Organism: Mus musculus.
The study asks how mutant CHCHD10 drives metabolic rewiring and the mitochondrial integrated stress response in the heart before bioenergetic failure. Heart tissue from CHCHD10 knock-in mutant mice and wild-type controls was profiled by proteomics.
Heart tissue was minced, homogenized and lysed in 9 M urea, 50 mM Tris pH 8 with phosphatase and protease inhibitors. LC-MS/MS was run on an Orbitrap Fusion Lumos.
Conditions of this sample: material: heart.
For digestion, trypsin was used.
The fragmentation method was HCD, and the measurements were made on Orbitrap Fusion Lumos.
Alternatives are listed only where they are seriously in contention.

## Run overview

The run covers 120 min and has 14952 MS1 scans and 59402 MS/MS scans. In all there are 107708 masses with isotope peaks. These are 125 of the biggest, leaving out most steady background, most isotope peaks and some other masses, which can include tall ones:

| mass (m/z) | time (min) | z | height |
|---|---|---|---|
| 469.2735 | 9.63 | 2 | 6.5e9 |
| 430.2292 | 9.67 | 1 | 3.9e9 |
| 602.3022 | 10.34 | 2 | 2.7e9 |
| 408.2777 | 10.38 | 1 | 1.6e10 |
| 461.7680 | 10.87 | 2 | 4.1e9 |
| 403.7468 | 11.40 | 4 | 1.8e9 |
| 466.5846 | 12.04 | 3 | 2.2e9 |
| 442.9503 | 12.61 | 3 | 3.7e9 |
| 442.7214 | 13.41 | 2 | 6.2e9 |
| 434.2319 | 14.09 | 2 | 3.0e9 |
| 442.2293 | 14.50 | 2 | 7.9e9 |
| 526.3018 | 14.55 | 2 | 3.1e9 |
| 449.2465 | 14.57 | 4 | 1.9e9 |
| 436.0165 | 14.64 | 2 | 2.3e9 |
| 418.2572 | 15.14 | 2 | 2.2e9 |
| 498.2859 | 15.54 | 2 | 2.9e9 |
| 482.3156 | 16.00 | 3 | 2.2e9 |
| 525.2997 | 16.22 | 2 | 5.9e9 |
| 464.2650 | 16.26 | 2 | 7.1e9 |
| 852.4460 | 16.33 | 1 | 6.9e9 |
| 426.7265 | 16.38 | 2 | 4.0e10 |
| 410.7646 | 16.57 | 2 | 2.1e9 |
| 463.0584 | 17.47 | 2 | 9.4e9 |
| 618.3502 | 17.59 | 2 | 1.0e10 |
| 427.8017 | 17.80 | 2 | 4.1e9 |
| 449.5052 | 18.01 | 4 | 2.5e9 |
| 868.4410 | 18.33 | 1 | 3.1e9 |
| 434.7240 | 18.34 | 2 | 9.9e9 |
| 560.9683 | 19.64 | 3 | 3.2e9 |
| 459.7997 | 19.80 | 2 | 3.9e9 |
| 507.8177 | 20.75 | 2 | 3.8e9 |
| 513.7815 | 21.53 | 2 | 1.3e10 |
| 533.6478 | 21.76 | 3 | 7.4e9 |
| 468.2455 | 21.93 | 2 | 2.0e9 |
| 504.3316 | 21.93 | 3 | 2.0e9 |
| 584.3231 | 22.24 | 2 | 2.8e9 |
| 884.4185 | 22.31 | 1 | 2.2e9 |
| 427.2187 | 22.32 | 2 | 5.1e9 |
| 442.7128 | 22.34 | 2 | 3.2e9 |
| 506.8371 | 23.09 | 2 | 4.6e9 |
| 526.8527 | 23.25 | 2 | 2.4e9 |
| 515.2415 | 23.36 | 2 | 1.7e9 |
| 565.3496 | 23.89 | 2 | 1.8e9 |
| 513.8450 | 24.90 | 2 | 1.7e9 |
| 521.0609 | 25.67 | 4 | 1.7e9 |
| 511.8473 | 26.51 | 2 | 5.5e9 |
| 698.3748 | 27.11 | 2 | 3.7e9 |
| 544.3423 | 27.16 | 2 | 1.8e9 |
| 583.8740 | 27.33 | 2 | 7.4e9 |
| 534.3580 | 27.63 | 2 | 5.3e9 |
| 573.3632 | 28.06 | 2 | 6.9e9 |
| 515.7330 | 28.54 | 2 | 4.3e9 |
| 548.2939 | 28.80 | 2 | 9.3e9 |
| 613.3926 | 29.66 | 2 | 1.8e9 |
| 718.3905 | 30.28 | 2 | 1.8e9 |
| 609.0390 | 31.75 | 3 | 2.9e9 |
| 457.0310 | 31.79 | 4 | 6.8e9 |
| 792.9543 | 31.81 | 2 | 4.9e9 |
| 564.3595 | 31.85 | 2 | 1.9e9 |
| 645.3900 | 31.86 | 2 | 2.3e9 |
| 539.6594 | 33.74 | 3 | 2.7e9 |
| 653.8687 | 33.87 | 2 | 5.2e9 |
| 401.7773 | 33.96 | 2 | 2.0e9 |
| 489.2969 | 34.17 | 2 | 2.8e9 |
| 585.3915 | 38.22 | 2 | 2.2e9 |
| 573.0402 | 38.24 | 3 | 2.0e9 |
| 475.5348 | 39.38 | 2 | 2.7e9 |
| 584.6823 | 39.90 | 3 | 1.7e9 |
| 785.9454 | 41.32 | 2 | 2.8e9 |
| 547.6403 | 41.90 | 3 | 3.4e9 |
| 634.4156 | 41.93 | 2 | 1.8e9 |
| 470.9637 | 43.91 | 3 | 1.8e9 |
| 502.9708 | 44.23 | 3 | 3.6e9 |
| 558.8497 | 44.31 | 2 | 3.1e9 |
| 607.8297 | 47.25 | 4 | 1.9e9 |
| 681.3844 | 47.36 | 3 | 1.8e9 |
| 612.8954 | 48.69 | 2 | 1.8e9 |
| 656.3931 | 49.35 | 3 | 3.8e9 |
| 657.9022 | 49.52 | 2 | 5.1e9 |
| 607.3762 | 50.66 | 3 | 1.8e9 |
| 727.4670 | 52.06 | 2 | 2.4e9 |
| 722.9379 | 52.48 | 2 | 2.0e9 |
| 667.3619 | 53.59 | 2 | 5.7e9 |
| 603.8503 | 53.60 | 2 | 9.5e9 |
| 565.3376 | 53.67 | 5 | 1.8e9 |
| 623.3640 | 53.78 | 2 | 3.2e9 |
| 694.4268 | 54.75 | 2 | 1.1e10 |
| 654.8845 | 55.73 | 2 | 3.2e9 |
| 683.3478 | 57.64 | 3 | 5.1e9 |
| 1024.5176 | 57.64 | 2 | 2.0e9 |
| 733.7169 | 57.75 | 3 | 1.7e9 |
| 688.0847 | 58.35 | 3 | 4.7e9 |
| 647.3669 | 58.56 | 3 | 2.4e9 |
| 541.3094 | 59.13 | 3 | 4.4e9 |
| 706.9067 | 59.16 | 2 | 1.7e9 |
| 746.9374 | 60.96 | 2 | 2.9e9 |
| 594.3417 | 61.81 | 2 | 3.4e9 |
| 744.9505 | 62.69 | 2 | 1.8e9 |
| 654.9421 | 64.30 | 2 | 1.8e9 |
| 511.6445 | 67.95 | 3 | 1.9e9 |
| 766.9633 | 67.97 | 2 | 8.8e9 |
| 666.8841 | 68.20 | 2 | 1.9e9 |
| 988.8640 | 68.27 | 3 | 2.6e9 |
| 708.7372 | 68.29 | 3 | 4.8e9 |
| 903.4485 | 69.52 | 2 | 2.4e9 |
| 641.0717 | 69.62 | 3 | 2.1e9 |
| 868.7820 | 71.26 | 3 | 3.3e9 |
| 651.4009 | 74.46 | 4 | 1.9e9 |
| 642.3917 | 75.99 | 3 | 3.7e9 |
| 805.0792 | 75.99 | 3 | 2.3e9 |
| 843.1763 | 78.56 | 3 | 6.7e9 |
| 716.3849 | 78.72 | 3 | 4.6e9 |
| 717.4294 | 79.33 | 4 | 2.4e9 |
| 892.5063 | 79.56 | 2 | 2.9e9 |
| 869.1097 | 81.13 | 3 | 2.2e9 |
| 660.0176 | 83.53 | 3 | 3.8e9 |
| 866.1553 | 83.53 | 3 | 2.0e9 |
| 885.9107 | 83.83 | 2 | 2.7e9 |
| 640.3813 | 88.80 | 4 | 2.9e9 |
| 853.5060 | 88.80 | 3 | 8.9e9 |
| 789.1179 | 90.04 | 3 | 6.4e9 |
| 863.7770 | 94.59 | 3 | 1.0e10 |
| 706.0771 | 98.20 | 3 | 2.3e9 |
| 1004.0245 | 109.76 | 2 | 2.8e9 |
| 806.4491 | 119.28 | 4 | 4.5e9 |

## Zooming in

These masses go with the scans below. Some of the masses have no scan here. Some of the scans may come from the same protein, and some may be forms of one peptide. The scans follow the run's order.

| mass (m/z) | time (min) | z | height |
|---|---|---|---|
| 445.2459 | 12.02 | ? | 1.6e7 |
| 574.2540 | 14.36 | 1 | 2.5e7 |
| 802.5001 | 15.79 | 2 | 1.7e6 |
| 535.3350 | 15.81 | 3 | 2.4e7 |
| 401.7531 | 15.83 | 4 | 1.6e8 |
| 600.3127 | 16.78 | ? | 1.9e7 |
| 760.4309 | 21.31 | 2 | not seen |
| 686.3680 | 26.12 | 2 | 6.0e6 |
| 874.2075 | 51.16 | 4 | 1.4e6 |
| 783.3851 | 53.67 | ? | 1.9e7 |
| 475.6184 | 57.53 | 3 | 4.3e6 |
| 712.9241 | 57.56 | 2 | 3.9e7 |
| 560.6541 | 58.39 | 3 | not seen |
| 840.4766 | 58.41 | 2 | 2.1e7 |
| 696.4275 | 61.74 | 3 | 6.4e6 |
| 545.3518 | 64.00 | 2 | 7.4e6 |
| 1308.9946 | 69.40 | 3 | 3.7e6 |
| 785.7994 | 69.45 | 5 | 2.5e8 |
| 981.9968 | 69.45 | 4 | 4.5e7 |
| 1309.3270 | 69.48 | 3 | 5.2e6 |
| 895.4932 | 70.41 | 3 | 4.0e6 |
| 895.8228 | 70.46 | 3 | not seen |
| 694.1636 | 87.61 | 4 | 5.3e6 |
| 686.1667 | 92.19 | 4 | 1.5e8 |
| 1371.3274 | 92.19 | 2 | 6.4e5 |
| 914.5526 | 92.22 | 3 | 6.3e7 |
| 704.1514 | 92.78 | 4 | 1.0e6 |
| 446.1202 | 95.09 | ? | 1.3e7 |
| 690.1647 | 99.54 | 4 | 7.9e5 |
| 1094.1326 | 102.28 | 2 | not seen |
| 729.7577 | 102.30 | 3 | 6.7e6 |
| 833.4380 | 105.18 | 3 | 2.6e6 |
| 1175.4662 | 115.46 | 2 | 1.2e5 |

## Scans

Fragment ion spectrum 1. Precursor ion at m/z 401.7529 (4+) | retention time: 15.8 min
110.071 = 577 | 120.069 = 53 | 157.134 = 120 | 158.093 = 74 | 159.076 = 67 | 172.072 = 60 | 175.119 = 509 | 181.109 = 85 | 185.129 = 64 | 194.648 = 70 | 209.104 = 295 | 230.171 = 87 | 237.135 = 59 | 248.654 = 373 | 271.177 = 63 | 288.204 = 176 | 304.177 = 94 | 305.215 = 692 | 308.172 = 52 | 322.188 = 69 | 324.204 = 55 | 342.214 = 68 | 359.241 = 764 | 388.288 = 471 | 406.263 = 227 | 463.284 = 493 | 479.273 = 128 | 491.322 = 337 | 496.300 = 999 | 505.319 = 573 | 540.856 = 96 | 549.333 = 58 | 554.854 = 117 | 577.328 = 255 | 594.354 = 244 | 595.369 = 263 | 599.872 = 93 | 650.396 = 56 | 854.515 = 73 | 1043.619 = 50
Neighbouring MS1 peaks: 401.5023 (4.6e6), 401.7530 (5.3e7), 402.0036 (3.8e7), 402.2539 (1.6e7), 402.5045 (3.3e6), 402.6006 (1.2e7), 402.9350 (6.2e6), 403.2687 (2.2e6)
Top candidate: (tmtpro)-TGNK(tmtpro)VHAIR - 99%
From: 2,4-dienoyl-CoA reductase [(3E)-enoyl-CoA-producing], mitochondrial (Decr1, Q9CQ62)
Fragment matches: 496.300 [y4] | 359.241 [y3] | 305.215 [intact tag] | 110.071 [imm(H)] | 505.319 [b4++] | 175.119 [y1] | 463.284 [b2] | 248.654 [y4++] | 209.104 [internal HA] | 595.369 [y5] | 577.328 [b3] | 406.263 [b1] | 288.204 [y2] | 479.273 [y4-NH3] | 157.134 [internal AI-CO] | 554.854 [b5++] | 599.872 [y8++] | 181.109 [internal HA-CO] | 158.093 [y1-NH3] | 322.188 [internal HAI] | 342.214 [y3-NH3] | 185.129 [internal AI] | 271.177 [y2-NH3] | 172.072 [internal GN] | 237.135 [internal VH] | 549.333 [a3] | 308.172 [internal VHA]

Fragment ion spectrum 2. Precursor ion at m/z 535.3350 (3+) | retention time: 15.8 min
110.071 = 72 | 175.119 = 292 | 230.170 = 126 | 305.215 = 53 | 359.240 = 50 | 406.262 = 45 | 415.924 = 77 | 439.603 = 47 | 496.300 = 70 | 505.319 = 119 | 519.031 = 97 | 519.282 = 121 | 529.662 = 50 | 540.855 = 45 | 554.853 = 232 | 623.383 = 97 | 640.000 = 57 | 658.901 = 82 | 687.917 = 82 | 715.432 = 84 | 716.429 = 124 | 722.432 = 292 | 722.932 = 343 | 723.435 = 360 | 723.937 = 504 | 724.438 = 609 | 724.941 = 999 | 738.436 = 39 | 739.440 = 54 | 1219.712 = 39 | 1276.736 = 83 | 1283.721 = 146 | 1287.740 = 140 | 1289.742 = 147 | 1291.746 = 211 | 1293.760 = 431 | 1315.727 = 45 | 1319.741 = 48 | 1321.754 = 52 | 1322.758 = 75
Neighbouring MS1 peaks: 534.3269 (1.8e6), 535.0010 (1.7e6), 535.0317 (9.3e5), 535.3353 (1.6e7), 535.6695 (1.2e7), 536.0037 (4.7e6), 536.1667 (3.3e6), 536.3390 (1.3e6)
The same neutral mass as scan 1, at another charge and at about the same time. Shared peaks include scan 1's b1, b4++, b5++, y1, y3 and y4.
Top candidate: (tmtpro)-TGNK(tmtpro)VHAIR - 99%
From: 2,4-dienoyl-CoA reductase [(3E)-enoyl-CoA-producing], mitochondrial (Decr1, Q9CQ62)
Fragment matches: 175.119 [y1] | 554.853 [b5++] | 505.319 [b4++] | 623.383 [b6++] | 658.901 [b7++] | 110.071 [imm(H)] | 496.300 [y4] | 305.215 [intact tag] | 359.240 [y3] | 529.662 [parent-NH3+++] | 406.262 [b1]

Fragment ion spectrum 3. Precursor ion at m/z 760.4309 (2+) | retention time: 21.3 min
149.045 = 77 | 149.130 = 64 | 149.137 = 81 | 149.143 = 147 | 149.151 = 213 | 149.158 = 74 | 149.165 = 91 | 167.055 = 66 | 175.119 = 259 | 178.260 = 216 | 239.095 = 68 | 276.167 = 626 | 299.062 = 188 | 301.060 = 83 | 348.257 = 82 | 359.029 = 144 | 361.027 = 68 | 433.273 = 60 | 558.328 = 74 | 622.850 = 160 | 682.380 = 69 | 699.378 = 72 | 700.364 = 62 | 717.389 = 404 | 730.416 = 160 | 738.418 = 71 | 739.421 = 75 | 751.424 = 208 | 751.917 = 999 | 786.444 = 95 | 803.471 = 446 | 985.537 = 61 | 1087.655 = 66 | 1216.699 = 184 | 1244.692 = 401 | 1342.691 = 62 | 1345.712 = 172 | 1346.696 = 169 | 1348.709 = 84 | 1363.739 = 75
Top candidate: (tmtpro)-QRVDQALETR - 99%
From: Integrin alpha-7 (Itga7, Q61738)
Fragment matches: 751.917 [parent-NH3++] | 276.167 [y2] | 803.471 [b4] | 717.389 [y6] | 1244.692 [b8] | 175.119 [y1] | 751.424 [parent-H2O++] | 1216.699 [a8] | 622.850 [b8++] | 786.444 [b4-NH3] | 558.328 [b7++] | 699.378 [y6-H2O] | 700.364 [y6-NH3] | 985.537 [b6-NH3] | 433.273 [b1]

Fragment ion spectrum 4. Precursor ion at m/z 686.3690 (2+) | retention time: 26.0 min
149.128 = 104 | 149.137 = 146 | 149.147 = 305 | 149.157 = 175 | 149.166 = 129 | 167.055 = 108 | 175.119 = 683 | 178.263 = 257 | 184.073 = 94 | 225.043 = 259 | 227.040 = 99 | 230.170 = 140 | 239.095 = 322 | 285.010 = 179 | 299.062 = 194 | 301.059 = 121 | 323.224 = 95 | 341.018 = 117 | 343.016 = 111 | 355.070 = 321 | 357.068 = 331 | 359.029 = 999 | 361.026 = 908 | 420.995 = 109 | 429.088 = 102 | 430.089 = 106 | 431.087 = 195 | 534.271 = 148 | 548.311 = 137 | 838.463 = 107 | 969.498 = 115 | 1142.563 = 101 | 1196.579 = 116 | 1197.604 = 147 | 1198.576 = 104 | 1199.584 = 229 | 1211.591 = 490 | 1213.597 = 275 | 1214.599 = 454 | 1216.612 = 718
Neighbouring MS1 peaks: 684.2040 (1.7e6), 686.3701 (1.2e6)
Top candidate: FEK(tmtpro)EMIDR - 65%
From: 2,4-dienoyl-CoA reductase [(3E)-enoyl-CoA-producing], mitochondrial (Decr1, Q9CQ62), if the peptide is right
Fragment matches: 175.119 [y1] | 534.271 [y4] | 1197.604 [b7] | 548.311 [y6++] | 969.498 [b5] | 838.463 [b4]

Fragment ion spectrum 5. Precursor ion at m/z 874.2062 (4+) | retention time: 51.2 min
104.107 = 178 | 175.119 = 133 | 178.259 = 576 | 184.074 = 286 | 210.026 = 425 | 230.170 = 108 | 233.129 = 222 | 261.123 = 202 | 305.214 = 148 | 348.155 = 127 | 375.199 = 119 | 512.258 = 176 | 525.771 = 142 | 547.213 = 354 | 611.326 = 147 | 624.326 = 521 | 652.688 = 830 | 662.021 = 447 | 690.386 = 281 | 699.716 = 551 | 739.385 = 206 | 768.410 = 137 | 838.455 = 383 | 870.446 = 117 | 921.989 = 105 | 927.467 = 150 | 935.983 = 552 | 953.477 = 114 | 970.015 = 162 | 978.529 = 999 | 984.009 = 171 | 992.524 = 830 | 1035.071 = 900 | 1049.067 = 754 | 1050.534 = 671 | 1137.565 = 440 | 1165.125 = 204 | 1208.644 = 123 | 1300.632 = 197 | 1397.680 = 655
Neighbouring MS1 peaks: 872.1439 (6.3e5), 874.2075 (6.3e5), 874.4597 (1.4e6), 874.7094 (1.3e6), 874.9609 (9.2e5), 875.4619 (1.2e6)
Top candidate: (tmtpro)-RPEIPTEQSREENLIPYSPDVQVHAER - 99%
From: ER membrane protein complex subunit 1 (Emc1, Q8C7X2)
Fragment matches: 992.524 [b14++] | 1049.067 [b15++] | 1050.534 [y9] | 1397.680 [y12] | 935.983 [b13++] | 699.716 [b15+++] | 624.326 [b13+++] | 662.021 [b14+++] | 1137.565 [y10] | 838.455 [y7] | 233.129 [internal PY-CO] | 739.385 [y6] | 261.123 [internal PY] | 1300.632 [y11] | 512.258 [y4] | 984.009 [b14-NH3++] | 927.467 [b13-NH3++] | 305.214 [intact tag] | 611.326 [y5] | 525.771 [y9++] | 175.119 [y1] | 348.155 [internal PYS] | 375.199 [y3] | 870.446 [b12-NH3++] | 953.477 [y8]

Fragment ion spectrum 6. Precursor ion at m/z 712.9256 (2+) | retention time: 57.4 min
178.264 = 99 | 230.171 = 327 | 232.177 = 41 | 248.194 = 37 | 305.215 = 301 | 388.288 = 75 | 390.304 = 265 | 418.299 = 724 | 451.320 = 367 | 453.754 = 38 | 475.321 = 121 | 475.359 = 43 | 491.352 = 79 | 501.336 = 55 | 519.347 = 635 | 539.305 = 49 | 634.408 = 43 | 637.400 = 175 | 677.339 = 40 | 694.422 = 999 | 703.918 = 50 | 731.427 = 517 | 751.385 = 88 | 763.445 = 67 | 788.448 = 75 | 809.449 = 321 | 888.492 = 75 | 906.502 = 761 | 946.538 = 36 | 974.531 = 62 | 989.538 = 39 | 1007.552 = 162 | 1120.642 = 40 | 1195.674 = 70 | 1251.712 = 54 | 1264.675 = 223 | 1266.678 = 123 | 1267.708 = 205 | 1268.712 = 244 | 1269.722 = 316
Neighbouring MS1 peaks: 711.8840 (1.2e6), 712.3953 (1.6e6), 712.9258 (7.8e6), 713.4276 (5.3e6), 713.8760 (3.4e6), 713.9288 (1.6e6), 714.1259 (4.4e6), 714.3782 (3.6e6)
Top candidate: (tmtpro)-LTPN(deam)GWK(tmtpro) - 99%
From: 2,4-dienoyl-CoA reductase [(3E)-enoyl-CoA-producing], mitochondrial (Decr1, Q9CQ62)
Fragment matches: 694.422 [y3] | 906.502 [y5] | 418.299 [b1] | 519.347 [b2] | 731.427 [b4] | 451.320 [y1] | 809.449 [y4] | 305.215 [intact tag] | 390.304 [a1] | 637.400 [y2] | 1007.552 [y6] | 491.352 [a2] | 788.448 [b5] | 974.531 [b6] | 501.336 [b2-H2O] | 703.918 [parent-H2O++] | 989.538 [y6-H2O] | 453.754 [y5++] | 946.538 [a6]

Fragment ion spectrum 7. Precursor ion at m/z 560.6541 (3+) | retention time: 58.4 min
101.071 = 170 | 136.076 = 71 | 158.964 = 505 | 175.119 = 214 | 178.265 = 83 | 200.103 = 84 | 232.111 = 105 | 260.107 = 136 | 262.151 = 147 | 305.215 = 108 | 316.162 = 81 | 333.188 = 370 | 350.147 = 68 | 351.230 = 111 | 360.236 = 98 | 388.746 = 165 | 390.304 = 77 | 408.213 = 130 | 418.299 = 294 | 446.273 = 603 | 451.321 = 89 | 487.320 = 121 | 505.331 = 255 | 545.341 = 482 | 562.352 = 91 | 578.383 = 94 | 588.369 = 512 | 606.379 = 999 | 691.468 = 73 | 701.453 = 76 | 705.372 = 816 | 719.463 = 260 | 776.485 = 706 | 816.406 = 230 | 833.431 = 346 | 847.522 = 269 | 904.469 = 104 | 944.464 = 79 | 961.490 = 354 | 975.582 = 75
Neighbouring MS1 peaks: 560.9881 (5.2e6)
Top candidate: (tmtpro)-LSTLGAQC(cam)VIASR - 99%
From: 2,4-dienoyl-CoA reductase [(3E)-enoyl-CoA-producing], mitochondrial (Decr1, Q9CQ62)
Fragment matches: 606.379 [b3] | 705.372 [y6] | 776.485 [b5] | 446.273 [y4] | 588.369 [b3-H2O] | 545.341 [y5] | 333.188 [y3] | 961.490 [y9] | 833.431 [y7] | 418.299 [b1] | 847.522 [b6] | 719.463 [b4] | 505.331 [b2] | 816.406 [y7-NH3] | 175.119 [y1] | 101.071 [imm(Q)] | 262.151 [y2] | 260.107 [internal C(cam)V] | 408.213 [y7-H2O++] | 487.320 [b2-H2O] | 305.215 [intact tag] | 232.111 [internal C(cam)V-CO] | 904.469 [y8] | 578.383 [a3] | 200.103 [internal AQ] | 316.162 [y3-NH3] | 944.464 [y9-NH3] | 390.304 [a1] | 701.453 [b4-H2O] | 975.582 [b7] | 691.468 [a4]

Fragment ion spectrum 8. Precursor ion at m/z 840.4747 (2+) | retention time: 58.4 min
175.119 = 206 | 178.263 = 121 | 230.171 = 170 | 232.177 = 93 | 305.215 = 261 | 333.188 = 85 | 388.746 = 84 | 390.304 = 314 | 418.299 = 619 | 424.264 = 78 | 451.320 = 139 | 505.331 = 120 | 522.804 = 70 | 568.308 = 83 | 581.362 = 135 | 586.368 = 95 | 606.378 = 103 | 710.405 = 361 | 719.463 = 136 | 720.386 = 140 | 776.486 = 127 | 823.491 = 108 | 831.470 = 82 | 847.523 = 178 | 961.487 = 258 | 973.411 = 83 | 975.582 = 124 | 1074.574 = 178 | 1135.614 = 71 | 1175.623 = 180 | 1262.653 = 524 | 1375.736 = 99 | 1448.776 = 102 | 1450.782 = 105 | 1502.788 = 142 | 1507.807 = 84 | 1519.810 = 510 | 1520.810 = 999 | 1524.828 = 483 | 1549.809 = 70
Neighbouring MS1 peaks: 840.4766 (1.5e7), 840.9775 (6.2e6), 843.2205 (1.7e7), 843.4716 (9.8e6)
Same neutral mass as scan 7, at another charge and at about the same time. Shared peaks include scan 7's b3, b4, b5, b6, b7, y1, y3 and y9.
Top candidate: (tmtpro)-LSTLGAQC(cam)VIASR - 99%
From: 2,4-dienoyl-CoA reductase [(3E)-enoyl-CoA-producing], mitochondrial (Decr1, Q9CQ62)
Fragment matches: 418.299 [b1] | 1262.653 [y12] | 390.304 [a1] | 305.215 [intact tag] | 961.487 [y9] | 175.119 [y1] | 1175.623 [y11] | 1074.574 [y10] | 847.523 [b6] | 719.463 [b4] | 776.486 [b5] | 975.582 [b7] | 505.331 [b2] | 606.378 [b3] | 333.188 [y3] | 831.470 [parent-H2O++] | 1135.614 [b8]

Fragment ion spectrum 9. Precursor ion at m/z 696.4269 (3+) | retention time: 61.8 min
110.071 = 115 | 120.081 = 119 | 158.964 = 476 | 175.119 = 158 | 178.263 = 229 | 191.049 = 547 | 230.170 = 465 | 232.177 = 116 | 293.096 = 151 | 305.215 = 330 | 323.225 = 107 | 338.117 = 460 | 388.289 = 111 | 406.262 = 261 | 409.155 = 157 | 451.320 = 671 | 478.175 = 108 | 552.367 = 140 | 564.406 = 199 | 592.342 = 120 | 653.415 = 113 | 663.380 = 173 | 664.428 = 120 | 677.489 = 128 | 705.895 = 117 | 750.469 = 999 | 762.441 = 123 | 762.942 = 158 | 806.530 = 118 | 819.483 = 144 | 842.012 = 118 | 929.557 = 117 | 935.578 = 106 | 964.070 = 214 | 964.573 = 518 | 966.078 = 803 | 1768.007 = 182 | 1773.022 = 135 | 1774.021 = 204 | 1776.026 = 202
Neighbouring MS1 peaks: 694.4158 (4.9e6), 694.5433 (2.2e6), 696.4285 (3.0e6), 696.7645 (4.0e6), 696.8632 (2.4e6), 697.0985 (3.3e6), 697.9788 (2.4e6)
Top candidate: (tmtpro)-TWAGK(tmtpro)EELLK(tmtpro) - 99%
From: Proteasome adapter and scaffold protein ECM29 (Ecpas, Q6PDI5)
Fragment matches: 451.320 [y1] | 305.215 [intact tag] | 406.262 [b1] | 564.406 [y2] | 663.380 [b3] | 762.942 [b8++ isotope] | 677.489 [y3] | 762.441 [b8++] | 592.342 [b2] | 806.530 [y4] | 705.895 [b7++] | 935.578 [y5]

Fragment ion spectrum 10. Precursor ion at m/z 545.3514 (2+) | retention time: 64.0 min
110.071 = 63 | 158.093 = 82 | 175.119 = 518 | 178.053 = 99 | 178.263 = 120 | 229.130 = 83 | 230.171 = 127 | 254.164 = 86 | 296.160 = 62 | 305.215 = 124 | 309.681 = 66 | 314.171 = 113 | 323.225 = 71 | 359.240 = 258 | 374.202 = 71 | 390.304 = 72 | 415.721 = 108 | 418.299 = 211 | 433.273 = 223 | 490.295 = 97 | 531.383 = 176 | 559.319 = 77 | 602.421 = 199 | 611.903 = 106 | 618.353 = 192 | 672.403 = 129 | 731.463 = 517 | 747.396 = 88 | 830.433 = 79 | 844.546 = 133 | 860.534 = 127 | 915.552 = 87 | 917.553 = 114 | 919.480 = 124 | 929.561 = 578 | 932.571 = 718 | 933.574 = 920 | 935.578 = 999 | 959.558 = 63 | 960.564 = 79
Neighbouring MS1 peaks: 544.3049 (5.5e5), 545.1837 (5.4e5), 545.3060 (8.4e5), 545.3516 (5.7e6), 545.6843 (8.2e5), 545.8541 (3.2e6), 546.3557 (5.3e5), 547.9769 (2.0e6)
Top candidate: (tmtpro)-LIAELAR - 85%; else (tmtpro)-LLAELAR - 10%
Mass alone cannot separate the I and L versions.
From: Small ribosomal subunit protein mS34 (Mrps34, Q9JIK9) (or a close relative)
Fragment matches (best match): 175.119 [y1] | 731.463 [b4] | 359.240 [y3] | 418.299 [b1] | 602.421 [b3] | 531.383 [b2] | 844.546 [b5] | 672.403 [y6] | 305.215 [intact tag] | 314.171 [internal IAE] | 229.130 [y2-NH3] | 158.093 [y1-NH3] | 559.319 [y5] | 390.304 [a1] | 296.160 [internal IAE-H2O]

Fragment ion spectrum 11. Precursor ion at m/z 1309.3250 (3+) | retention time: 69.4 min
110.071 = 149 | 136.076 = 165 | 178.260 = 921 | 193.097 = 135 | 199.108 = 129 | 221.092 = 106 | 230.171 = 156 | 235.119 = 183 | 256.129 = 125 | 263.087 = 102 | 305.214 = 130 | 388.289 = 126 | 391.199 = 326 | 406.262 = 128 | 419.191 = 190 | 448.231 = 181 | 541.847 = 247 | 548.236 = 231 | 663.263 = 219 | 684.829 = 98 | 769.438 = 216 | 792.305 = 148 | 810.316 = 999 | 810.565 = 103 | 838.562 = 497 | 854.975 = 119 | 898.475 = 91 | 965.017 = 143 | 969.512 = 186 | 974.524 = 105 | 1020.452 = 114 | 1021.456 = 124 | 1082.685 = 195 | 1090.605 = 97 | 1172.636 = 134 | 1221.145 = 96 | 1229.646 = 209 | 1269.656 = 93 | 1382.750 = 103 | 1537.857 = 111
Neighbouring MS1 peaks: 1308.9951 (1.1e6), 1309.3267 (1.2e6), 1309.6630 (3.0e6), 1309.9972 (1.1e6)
Top candidate: (tmtpro)-TK(tmtpro)PFPWGDGNHTLFHNPHVNPLPTGYEDE picked at isotope +1 - 70%; else (tmtpro)-TK(tmtpro)PFPWGDGNHTLFHNPHVN(deam)PLPTGYEDE - 20%
Deamidation and a 13C precursor both add about 1 Da.
From: Cytochrome c oxidase subunit 6A1, mitochondrial (Cox6a1, P43024)
Fragment matches (best match): 810.316 [y7] | 838.562 [b2] | 541.847 [b4++] | 548.236 [internal PTGYE] | 663.263 [internal PTGYED] | 769.438 [b8++] | 1229.646 [b16++] | 1082.685 [b4] | 419.191 [internal PTGY] | 235.119 [internal PH] | 448.231 [internal NPHV] | 136.076 [imm(Y)] | 110.071 [imm(H)] | 792.305 [y7-H2O] | 965.017 [b12-H2O++] | 193.097 [internal GY-CO] | 1172.636 [b15++] | 305.214 [intact tag] | 199.108 [internal PT] | 406.262 [b1] | 256.129 [internal PTG] | 1021.456 [y9 isotope] | 854.975 [b10++] | 1020.452 [y9] | 1537.857 [b8] | 221.092 [internal GY] | 810.565 [a2] | 263.087 [y2] | 1221.145 [b16-NH3++] | 1269.656 [b17-NH3++]

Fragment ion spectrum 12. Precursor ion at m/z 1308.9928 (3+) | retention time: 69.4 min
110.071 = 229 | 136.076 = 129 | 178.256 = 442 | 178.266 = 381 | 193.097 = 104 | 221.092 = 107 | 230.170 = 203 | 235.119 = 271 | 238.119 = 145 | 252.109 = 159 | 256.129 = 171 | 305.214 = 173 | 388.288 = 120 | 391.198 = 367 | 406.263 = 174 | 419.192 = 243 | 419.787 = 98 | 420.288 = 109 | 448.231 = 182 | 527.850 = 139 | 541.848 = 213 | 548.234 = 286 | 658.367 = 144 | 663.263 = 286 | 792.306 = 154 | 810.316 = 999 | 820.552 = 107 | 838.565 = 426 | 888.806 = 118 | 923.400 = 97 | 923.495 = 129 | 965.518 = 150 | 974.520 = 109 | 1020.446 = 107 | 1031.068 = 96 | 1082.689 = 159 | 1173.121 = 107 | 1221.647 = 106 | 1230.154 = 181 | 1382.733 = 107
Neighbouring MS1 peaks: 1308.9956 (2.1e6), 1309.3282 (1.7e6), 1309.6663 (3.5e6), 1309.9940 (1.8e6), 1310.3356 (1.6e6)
Top candidate: (tmtpro)-TK(tmtpro)PFPWGDGNHTLFHNPHVNPLPTGYEDE - 90%
From: Cytochrome c oxidase subunit 6A1, mitochondrial (Cox6a1, P43024)
Fragment matches: 810.316 [y7] | 838.565 [b2] | 663.263 [internal PTGYED] | 548.234 [internal PTGYE] | 419.192 [internal PTGY] | 110.071 [imm(H)] | 541.848 [b4++] | 448.231 [internal NPHV] | 406.263 [b1] | 305.214 [intact tag] | 256.129 [internal PTG] | 1082.689 [b4] | 792.306 [y7-H2O] | 965.518 [b12-NH3++] | 238.119 [internal PTG-H2O] | 658.367 [internal PHVNPL] | 923.495 [b11++] | 136.076 [imm(Y)] | 1020.446 [y9] | 820.552 [b2-H2O] | 419.787 [b2++] | 923.400 [y8]

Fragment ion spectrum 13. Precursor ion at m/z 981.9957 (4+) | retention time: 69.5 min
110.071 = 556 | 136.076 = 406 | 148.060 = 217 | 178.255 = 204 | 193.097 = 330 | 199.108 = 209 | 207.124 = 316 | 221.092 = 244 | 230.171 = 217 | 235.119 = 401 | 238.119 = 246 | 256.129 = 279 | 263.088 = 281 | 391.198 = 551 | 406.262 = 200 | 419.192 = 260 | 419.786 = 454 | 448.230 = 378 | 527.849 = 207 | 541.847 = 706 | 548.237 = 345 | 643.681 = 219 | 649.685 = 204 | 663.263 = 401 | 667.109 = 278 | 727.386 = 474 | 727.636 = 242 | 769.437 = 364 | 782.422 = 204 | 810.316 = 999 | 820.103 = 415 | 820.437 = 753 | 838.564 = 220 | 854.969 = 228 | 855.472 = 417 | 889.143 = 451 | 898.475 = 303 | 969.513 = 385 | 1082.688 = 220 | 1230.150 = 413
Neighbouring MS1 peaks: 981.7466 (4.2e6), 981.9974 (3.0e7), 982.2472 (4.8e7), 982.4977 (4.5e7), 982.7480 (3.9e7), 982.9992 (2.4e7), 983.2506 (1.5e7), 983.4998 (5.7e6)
The same neutral mass as scan 12, at another charge and at about the same time. Shared peaks include that scan's b1, b2, b2++, b4, b4++ and y7.
Top candidate: (tmtpro)-TK(tmtpro)PFPWGDGNHTLFHNPHVNPLPTGYEDE - 90%
From: Cytochrome c oxidase subunit 6A1, mitochondrial (Cox6a1, P43024)
Fragment matches: 810.316 [y7] | 820.437 [b16+++ isotope] | 541.847 [b4++] | 110.071 [imm(H)] | 419.786 [b2++] | 855.472 [b10++ isotope] | 820.103 [b16+++] | 136.076 [imm(Y)] | 663.263 [internal PTGYED] | 448.230 [internal NPHV] | 769.437 [b8++] | 548.237 [internal PTGYE] | 263.088 [y2] | 256.129 [internal PTG] | 419.192 [internal PTGY] | 238.119 [internal PTG-H2O] | 854.969 [b10++] | 1082.688 [b4] | 838.564 [b2] | 148.060 [y1] | 649.685 [b12+++] | 406.262 [b1]

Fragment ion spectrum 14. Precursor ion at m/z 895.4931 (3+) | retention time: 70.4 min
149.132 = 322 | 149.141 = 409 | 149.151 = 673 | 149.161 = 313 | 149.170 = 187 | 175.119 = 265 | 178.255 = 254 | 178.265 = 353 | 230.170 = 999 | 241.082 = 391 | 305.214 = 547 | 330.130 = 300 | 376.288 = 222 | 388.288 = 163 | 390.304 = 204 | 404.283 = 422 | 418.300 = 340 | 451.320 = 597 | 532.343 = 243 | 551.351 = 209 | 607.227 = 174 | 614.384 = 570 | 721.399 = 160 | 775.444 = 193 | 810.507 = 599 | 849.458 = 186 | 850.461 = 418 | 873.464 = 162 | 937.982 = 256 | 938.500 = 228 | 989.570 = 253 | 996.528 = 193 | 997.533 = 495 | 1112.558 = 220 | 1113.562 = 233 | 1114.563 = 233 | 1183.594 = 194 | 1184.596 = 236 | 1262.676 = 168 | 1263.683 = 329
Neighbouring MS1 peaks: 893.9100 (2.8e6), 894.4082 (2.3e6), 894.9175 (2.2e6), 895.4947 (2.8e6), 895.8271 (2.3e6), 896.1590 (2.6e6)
Top candidate: (tmtpro)-LNGWYMEK(tmtpro)DEPVYK(tmtpro) - 99%
From: Proteasome adapter and scaffold protein ECM29 (Ecpas, Q6PDI5)
Fragment matches: 810.507 [y4] | 451.320 [y1] | 614.384 [y2] | 305.214 [intact tag] | 418.300 [b1] | 937.982 [b10++] | 532.343 [b2] | 938.500 [b5] | 390.304 [a1] | 775.444 [b4] | 873.464 [b9++]

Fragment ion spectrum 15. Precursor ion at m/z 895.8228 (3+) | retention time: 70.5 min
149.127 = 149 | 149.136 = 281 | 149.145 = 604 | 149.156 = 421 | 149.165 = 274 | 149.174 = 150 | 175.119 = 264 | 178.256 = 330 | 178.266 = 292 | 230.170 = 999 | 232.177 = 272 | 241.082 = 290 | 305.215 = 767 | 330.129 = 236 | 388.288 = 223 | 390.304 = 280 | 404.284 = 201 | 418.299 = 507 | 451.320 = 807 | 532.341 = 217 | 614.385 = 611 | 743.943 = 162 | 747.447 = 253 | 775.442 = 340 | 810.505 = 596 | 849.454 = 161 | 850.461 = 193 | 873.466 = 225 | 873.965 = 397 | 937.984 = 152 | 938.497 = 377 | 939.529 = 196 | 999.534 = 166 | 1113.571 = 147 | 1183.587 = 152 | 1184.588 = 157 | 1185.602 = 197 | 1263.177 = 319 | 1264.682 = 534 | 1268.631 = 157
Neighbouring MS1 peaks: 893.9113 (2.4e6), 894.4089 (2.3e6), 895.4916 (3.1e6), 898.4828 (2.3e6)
Top candidate: (tmtpro)-LNGWYMEK(tmtpro)DEPVYK(tmtpro) picked at isotope +1 - 99%
From: Proteasome adapter and scaffold protein ECM29 (Ecpas, Q6PDI5)
Fragment matches: 451.320 [y1] | 305.215 [intact tag] | 614.385 [y2] | 810.505 [y4] | 418.299 [b1] | 873.965 [b9++ isotope] | 938.497 [b5] | 775.442 [b4] | 390.304 [a1] | 747.447 [a4] | 873.466 [b9++] | 532.341 [b2] | 743.943 [y7++] | 937.984 [b10++]

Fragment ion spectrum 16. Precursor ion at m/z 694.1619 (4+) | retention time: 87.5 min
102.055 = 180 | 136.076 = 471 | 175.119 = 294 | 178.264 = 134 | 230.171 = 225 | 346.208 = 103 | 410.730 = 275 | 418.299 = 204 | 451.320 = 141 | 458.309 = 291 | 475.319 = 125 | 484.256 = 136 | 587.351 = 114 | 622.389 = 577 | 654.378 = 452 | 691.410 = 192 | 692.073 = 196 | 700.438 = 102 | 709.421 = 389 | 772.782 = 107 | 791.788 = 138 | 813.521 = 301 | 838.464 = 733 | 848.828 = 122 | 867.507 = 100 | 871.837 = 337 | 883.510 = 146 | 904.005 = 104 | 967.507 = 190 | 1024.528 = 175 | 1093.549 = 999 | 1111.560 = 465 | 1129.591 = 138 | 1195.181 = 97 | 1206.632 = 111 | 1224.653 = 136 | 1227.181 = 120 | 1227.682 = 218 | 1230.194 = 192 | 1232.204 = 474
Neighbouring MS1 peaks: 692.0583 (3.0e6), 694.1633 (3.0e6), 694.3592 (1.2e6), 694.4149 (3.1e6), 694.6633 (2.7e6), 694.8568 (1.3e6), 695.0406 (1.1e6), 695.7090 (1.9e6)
Top candidate: (tmtpro)-K(tmtpro)VTK(tmtpro)EEW(diox)DIIEGLIR - 35%
From: 2,4-dienoyl-CoA reductase [(3E)-enoyl-CoA-producing], mitochondrial (Decr1, Q9CQ62), if the peptide is right
Fragment matches: 654.378 [b8+++] | 813.521 [y7] | 175.119 [y1] | 458.309 [y4] | 692.073 [b9+++] | 102.055 [imm(E)] | 1129.591 [y9-NH3] | 791.788 [b12+++] | 587.351 [y5] | 772.782 [b11+++] | 700.438 [y6]

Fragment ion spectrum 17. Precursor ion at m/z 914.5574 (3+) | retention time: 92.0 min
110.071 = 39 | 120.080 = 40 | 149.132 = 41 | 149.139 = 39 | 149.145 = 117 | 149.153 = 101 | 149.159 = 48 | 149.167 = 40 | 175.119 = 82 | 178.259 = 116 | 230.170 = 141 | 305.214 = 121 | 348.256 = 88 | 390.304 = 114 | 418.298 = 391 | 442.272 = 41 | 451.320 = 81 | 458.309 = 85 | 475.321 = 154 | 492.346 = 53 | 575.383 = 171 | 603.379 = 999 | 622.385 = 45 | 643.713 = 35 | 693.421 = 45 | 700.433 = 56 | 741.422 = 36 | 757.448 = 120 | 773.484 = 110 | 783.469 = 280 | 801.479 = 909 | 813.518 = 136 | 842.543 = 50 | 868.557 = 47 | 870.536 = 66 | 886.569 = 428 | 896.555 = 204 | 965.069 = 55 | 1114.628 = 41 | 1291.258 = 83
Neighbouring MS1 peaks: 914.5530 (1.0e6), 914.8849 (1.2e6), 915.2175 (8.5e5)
Top candidate: (tmtpro)-K(tmtpro)VTK(tmtpro)EEWDIIEGLIR - 90%
From: 2,4-dienoyl-CoA reductase [(3E)-enoyl-CoA-producing], mitochondrial (Decr1, Q9CQ62)
Fragment matches: 813.518 [y7] | 305.214 [intact tag] | 458.309 [y4] | 175.119 [y1] | 700.433 [y6] | 965.069 [b8++] | 1114.628 [y9]

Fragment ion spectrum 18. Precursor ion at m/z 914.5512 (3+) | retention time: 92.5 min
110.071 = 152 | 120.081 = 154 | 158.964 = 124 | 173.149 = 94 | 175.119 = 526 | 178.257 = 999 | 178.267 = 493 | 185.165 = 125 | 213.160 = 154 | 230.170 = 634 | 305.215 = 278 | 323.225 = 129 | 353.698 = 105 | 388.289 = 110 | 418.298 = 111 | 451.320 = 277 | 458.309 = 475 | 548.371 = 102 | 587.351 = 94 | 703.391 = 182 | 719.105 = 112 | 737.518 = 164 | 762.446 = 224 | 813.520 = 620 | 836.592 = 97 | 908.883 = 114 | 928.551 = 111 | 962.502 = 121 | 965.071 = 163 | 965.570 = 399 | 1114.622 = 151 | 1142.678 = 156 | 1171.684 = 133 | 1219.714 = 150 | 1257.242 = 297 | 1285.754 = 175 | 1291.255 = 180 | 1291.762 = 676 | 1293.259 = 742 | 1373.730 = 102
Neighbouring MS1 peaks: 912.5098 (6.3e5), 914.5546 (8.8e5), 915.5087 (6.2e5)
The same precursor as scan 17. The peaks in common include that scan's b8++, y1, y4, y7 and y9.
Top candidate: (tmtpro)-K(tmtpro)VTK(tmtpro)EEWDIIEGLIR - 99%
From: 2,4-dienoyl-CoA reductase [(3E)-enoyl-CoA-producing], mitochondrial (Decr1, Q9CQ62)
Fragment matches: 813.520 [y7] | 175.119 [y1] | 458.309 [y4] | 305.215 [intact tag] | 737.518 [b1] | 965.071 [b8++] | 1142.678 [b11++] | 1114.622 [y9] | 908.883 [parent-NH3+++] | 928.551 [y8] | 836.592 [b2] | 587.351 [y5]

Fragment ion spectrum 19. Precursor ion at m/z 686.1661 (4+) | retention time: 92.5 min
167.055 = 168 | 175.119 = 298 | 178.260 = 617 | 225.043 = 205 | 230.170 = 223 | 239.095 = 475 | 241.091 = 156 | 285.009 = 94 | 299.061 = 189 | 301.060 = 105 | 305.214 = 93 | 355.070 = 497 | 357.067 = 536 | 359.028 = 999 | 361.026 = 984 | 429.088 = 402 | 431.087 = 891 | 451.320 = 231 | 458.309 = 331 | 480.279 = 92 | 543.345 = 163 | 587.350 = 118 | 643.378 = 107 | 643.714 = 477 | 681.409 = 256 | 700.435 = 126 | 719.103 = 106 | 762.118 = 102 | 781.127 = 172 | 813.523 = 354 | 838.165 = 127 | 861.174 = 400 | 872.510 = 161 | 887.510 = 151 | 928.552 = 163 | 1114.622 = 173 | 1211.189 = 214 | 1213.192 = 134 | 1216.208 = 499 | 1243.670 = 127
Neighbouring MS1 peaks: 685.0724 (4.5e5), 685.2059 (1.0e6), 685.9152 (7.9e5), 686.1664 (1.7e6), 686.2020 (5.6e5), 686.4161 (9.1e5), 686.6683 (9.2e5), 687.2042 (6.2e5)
Same neutral mass as scan 18, in a different charge state and at about the same time. The peaks in common include that scan's y1, y4, y5, y7, y8 and y9.
Top candidate: (tmtpro)-K(tmtpro)VTK(tmtpro)EEWDIIEGLIR - 99%
From: 2,4-dienoyl-CoA reductase [(3E)-enoyl-CoA-producing], mitochondrial (Decr1, Q9CQ62)
Fragment matches: 643.714 [b8+++] | 813.523 [y7] | 458.309 [y4] | 175.119 [y1] | 681.409 [b9+++] | 1114.622 [y9] | 781.127 [b12+++] | 543.345 [b6+++] | 928.552 [y8] | 1243.670 [y10] | 700.435 [y6] | 587.350 [y5] | 719.103 [b10+++] | 762.118 [b11+++] | 305.214 [intact tag]

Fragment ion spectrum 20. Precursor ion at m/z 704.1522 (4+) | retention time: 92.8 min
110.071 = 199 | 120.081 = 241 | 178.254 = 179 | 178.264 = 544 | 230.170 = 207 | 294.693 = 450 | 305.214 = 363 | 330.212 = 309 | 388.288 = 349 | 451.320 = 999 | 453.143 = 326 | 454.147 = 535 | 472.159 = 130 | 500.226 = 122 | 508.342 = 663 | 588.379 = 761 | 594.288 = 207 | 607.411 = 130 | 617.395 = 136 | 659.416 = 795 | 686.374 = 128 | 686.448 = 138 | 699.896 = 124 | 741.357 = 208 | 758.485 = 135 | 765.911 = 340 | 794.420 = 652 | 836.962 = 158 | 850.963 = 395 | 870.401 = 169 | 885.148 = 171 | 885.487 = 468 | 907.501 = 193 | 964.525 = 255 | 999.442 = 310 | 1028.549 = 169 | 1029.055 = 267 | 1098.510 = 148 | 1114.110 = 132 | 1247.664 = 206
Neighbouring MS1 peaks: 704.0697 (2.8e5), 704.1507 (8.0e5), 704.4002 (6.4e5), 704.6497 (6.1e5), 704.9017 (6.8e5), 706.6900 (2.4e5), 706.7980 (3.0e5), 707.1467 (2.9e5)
Top candidate: (tmtpro)-C(cam)EFEEVK(tmtpro)GILNQVAHK(tmtpro) - 99%
From: Large ribosomal subunit protein uL16m (Mrpl16, Q99N93)
Fragment matches: 451.320 [y1] | 659.416 [y3] | 588.379 [y2] | 794.420 [b8++] | 294.693 [y2++] | 850.963 [b9++] | 305.214 [intact tag] | 765.911 [b7++] | 999.442 [b5] | 330.212 [y3++] | 1029.055 [b12++ isotope] | 964.525 [b11++] | 120.081 [imm(F)] | 741.357 [b3] | 594.288 [b2] | 110.071 [imm(H)] | 907.501 [b10++] | 870.401 [b4] | 1028.549 [b12++] | 1098.510 [b6] | 758.485 [y4] | 699.896 [parent-NH3++++]

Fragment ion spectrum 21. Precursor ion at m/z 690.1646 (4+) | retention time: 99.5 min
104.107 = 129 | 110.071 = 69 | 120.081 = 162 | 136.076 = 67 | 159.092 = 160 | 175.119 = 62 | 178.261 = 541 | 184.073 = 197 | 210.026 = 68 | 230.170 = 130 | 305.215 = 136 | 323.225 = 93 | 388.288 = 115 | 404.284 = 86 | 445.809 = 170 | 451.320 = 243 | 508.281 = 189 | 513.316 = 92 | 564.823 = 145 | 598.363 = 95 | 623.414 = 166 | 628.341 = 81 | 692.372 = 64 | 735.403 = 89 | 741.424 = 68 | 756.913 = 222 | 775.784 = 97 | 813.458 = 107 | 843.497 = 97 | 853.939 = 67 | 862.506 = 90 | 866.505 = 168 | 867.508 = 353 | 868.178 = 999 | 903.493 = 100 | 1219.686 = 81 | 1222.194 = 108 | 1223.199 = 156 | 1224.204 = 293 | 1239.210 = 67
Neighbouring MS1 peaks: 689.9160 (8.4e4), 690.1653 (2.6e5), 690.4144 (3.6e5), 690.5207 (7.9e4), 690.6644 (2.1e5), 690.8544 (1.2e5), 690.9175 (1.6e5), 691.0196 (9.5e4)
Top candidate: (tmtpro)-VTK(tmtpro)EEW(ox)DIIEGLIRK(tmtpro) - 40%
From: 2,4-dienoyl-CoA reductase [(3E)-enoyl-CoA-producing], mitochondrial (Decr1, Q9CQ62), if the peptide is right
Fragment matches: 451.320 [y1] | 756.913 [b7++] | 445.809 [y5++] | 623.414 [y8++] | 159.092 [imm(W)] | 305.215 [intact tag] | 813.458 [b8++] | 598.363 [b5++] | 404.284 [b1]

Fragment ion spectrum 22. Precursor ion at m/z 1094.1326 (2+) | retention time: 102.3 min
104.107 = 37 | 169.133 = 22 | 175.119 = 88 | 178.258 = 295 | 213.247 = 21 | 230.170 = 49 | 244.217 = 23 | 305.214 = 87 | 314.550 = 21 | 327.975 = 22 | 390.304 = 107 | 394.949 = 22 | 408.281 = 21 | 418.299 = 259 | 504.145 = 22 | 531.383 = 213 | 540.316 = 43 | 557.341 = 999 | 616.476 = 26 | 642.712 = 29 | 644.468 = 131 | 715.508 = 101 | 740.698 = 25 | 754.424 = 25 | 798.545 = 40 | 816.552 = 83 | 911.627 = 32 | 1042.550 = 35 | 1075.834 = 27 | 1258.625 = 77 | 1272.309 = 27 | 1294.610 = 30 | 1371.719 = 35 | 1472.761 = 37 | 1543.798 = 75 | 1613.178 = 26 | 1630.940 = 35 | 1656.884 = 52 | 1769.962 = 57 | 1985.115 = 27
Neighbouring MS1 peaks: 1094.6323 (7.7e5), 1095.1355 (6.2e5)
Top candidate: (tmtpro)-LLLATISEQELDPVSVR - 99%
From: Integrin alpha-7 (Itga7, Q61738)
Fragment matches: 557.341 [y5] | 418.299 [b1] | 531.383 [b2] | 644.468 [b3] | 390.304 [a1] | 715.508 [b4] | 175.119 [y1] | 305.214 [intact tag] | 816.552 [b5] | 1258.625 [y11] | 1543.798 [y14] | 1769.962 [y16] | 1656.884 [y15] | 540.316 [y5-NH3] | 798.545 [b5-H2O] | 1472.761 [y13] | 1042.550 [y9] | 1371.719 [y12] | 911.627 [b6-H2O] | 616.476 [a3]

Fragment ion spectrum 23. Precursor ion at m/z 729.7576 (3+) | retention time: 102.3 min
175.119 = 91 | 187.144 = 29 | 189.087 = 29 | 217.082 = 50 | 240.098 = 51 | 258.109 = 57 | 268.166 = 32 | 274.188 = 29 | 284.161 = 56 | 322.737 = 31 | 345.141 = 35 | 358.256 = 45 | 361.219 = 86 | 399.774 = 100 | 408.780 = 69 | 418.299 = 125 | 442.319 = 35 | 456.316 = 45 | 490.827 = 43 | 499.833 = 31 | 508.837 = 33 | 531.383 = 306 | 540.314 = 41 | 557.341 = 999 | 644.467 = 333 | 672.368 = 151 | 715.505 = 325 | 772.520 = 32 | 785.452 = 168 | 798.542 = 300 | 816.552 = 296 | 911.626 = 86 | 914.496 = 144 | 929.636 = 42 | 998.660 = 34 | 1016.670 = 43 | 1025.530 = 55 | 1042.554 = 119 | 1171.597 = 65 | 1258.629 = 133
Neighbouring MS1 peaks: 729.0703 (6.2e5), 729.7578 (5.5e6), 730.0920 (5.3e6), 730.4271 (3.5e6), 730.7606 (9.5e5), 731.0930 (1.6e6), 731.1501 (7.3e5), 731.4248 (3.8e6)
The same neutral mass as scan 22, at another charge and at about the same time. Recurring here: scan 22's b2, b3, b4, b5, y1, y5, y9 and y11.
Top candidate: (tmtpro)-LLLATISEQELDPVSVR - 99%
From: Integrin alpha-7 (Itga7, Q61738)
Fragment matches: 557.341 [y5] | 644.467 [b3] | 715.505 [b4] | 531.383 [b2] | 798.542 [b5-H2O] | 816.552 [b5] | 785.452 [y7] | 672.368 [y6] | 914.496 [y8] | 1258.629 [y11] | 418.299 [b1] | 1042.554 [y9] | 175.119 [y1] | 911.626 [b6-H2O] | 361.219 [y3] | 1171.597 [y10] | 258.109 [internal EQ] | 284.161 [internal PVS] | 1025.530 [y9-NH3] | 240.098 [internal EQ-H2O] | 217.082 [internal SE] | 1016.670 [b7] | 929.636 [b6] | 540.314 [y5-NH3] | 345.141 [internal SEQ] | 998.660 [b7-H2O] | 189.087 [internal SE-CO] | 274.188 [y2]

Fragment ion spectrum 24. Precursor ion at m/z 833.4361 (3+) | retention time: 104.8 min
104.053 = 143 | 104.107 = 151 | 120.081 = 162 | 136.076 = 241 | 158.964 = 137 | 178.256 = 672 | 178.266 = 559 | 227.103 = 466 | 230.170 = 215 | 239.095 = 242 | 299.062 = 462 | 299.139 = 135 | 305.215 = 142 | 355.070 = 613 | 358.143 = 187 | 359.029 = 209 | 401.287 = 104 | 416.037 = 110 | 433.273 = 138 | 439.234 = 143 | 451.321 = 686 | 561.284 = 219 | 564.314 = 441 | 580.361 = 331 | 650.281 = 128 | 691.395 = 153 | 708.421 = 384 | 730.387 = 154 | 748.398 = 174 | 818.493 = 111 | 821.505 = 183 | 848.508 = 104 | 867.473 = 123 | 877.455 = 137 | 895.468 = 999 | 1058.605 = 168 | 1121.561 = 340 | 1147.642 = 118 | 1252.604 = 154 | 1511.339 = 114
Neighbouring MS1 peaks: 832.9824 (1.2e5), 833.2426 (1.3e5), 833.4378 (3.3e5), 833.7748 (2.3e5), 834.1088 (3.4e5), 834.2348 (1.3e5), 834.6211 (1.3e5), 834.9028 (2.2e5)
Top candidate: (tmtpro)-QMPSFPEMVYYIQEK(tmtpro) - 99%
From: Proteasome adapter and scaffold protein ECM29 (Ecpas, Q6PDI5)
Fragment matches: 895.468 [b5] | 451.321 [y1] | 227.103 [internal PE] | 564.314 [b2] | 708.421 [y3] | 1121.561 [b7] | 580.361 [y2] | 136.076 [imm(Y)] | 358.143 [internal PEM] | 821.505 [y4] | 748.398 [b4] | 120.081 [imm(F)] | 1252.604 [b8] | 730.387 [b4-H2O] | 691.395 [y3-NH3] | 104.053 [imm(M)] | 305.215 [intact tag] | 433.273 [b1] | 877.455 [b5-H2O] | 867.473 [a5] | 1147.642 [y6]

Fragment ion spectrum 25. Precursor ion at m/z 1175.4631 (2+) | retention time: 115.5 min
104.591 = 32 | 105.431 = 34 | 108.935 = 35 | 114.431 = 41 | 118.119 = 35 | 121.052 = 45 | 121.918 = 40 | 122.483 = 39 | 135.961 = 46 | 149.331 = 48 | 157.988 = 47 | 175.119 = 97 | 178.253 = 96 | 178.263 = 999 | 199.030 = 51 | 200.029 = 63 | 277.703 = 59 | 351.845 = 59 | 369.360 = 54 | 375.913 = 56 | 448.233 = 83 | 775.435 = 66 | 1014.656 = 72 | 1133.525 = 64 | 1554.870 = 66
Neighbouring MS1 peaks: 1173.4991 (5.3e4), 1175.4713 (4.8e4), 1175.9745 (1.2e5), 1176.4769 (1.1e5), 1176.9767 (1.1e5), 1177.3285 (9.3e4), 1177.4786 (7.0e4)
Top candidate: unassigned

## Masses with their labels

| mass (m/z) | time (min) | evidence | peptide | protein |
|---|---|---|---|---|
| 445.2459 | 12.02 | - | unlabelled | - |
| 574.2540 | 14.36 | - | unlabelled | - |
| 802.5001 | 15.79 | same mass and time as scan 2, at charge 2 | (tmtpro)-TGNK(tmtpro)VHAIR | Decr1 |
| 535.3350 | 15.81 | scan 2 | (tmtpro)-TGNK(tmtpro)VHAIR | Decr1 |
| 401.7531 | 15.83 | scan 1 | (tmtpro)-TGNK(tmtpro)VHAIR | Decr1 |
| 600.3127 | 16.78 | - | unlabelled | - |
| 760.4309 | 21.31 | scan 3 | (tmtpro)-QRVDQALETR | Itga7 |
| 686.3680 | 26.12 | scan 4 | FEK(tmtpro)EMIDR (uncertain) | Decr1, if the peptide is right |
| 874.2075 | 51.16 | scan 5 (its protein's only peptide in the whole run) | (tmtpro)-RPEIPTEQSREENLIPYSPDVQVHAER | Emc1 (rests on one peptide) |
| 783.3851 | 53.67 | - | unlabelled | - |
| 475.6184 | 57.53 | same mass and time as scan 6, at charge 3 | (tmtpro)-LTPN(deam)GWK(tmtpro) | Decr1 |
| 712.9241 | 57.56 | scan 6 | (tmtpro)-LTPN(deam)GWK(tmtpro) | Decr1 |
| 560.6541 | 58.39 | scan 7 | (tmtpro)-LSTLGAQC(cam)VIASR | Decr1 |
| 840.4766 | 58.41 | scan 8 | (tmtpro)-LSTLGAQC(cam)VIASR | Decr1 |
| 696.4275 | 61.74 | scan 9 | (tmtpro)-TWAGK(tmtpro)EELLK(tmtpro) | Ecpas |
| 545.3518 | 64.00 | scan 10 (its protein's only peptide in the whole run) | (tmtpro)-LIAELAR | Mrps34 (or a close relative) (rests on one peptide) |
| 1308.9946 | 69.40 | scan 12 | (tmtpro)-TK(tmtpro)PFPWGDGNHTLFHNPHVNPLPTGYEDE | Cox6a1 |
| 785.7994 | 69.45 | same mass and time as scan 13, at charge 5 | (tmtpro)-TK(tmtpro)PFPWGDGNHTLFHNPHVNPLPTGYEDE | Cox6a1 |
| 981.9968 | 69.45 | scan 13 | (tmtpro)-TK(tmtpro)PFPWGDGNHTLFHNPHVNPLPTGYEDE | Cox6a1 |
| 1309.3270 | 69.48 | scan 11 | (tmtpro)-TK(tmtpro)PFPWGDGNHTLFHNPHVNPLPTGYEDE picked at isotope +1 (uncertain) | Cox6a1 |
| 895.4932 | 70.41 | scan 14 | (tmtpro)-LNGWYMEK(tmtpro)DEPVYK(tmtpro) | Ecpas |
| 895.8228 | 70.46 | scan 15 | (tmtpro)-LNGWYMEK(tmtpro)DEPVYK(tmtpro) picked at isotope +1 | Ecpas |
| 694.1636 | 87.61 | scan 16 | (tmtpro)-K(tmtpro)VTK(tmtpro)EEW(diox)DIIEGLIR (only a guess) | Decr1, if the peptide is right |
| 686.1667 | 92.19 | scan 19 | (tmtpro)-K(tmtpro)VTK(tmtpro)EEWDIIEGLIR | Decr1 |
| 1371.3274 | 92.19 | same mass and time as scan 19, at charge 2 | (tmtpro)-K(tmtpro)VTK(tmtpro)EEWDIIEGLIR | Decr1 |
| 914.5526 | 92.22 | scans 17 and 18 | (tmtpro)-K(tmtpro)VTK(tmtpro)EEWDIIEGLIR | Decr1 |
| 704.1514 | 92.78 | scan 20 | (tmtpro)-C(cam)EFEEVK(tmtpro)GILNQVAHK(tmtpro) | Mrpl16 |
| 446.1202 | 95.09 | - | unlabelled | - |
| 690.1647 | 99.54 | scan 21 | (tmtpro)-VTK(tmtpro)EEW(ox)DIIEGLIRK(tmtpro) (only a guess) | Decr1, if the peptide is right |
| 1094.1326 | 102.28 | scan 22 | (tmtpro)-LLLATISEQELDPVSVR | Itga7 |
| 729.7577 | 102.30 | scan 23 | (tmtpro)-LLLATISEQELDPVSVR | Itga7 |
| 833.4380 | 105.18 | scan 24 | (tmtpro)-QMPSFPEMVYYIQEK(tmtpro) | Ecpas |
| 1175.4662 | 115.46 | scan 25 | unlabelled | - |

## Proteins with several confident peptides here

- Scans 1, 2, 6, 7, 8, 17, 18 and 19: 4 peptides of 2,4-dienoyl-CoA reductase [(3E)-enoyl-CoA-producing], mitochondrial (Decr1, Q9CQ62). These scans cover residues 79-91, 107-115, 156-162 and 316-330 of its 335 residues. Scans 4, 16 and 21 may belong here too.
- Scans 3, 22 and 23: 2 peptides of Integrin alpha-7 (Itga7, Q61738). These scans cover residues 148-157 and 826-842 of its 1179 residues.
- Scans 9, 14, 15 and 24: 3 peptides of Proteasome adapter and scaffold protein ECM29 (Ecpas, Q6PDI5). These scans cover residues 548-562, 1438-1451 and 1576-1585 of its 1840 residues.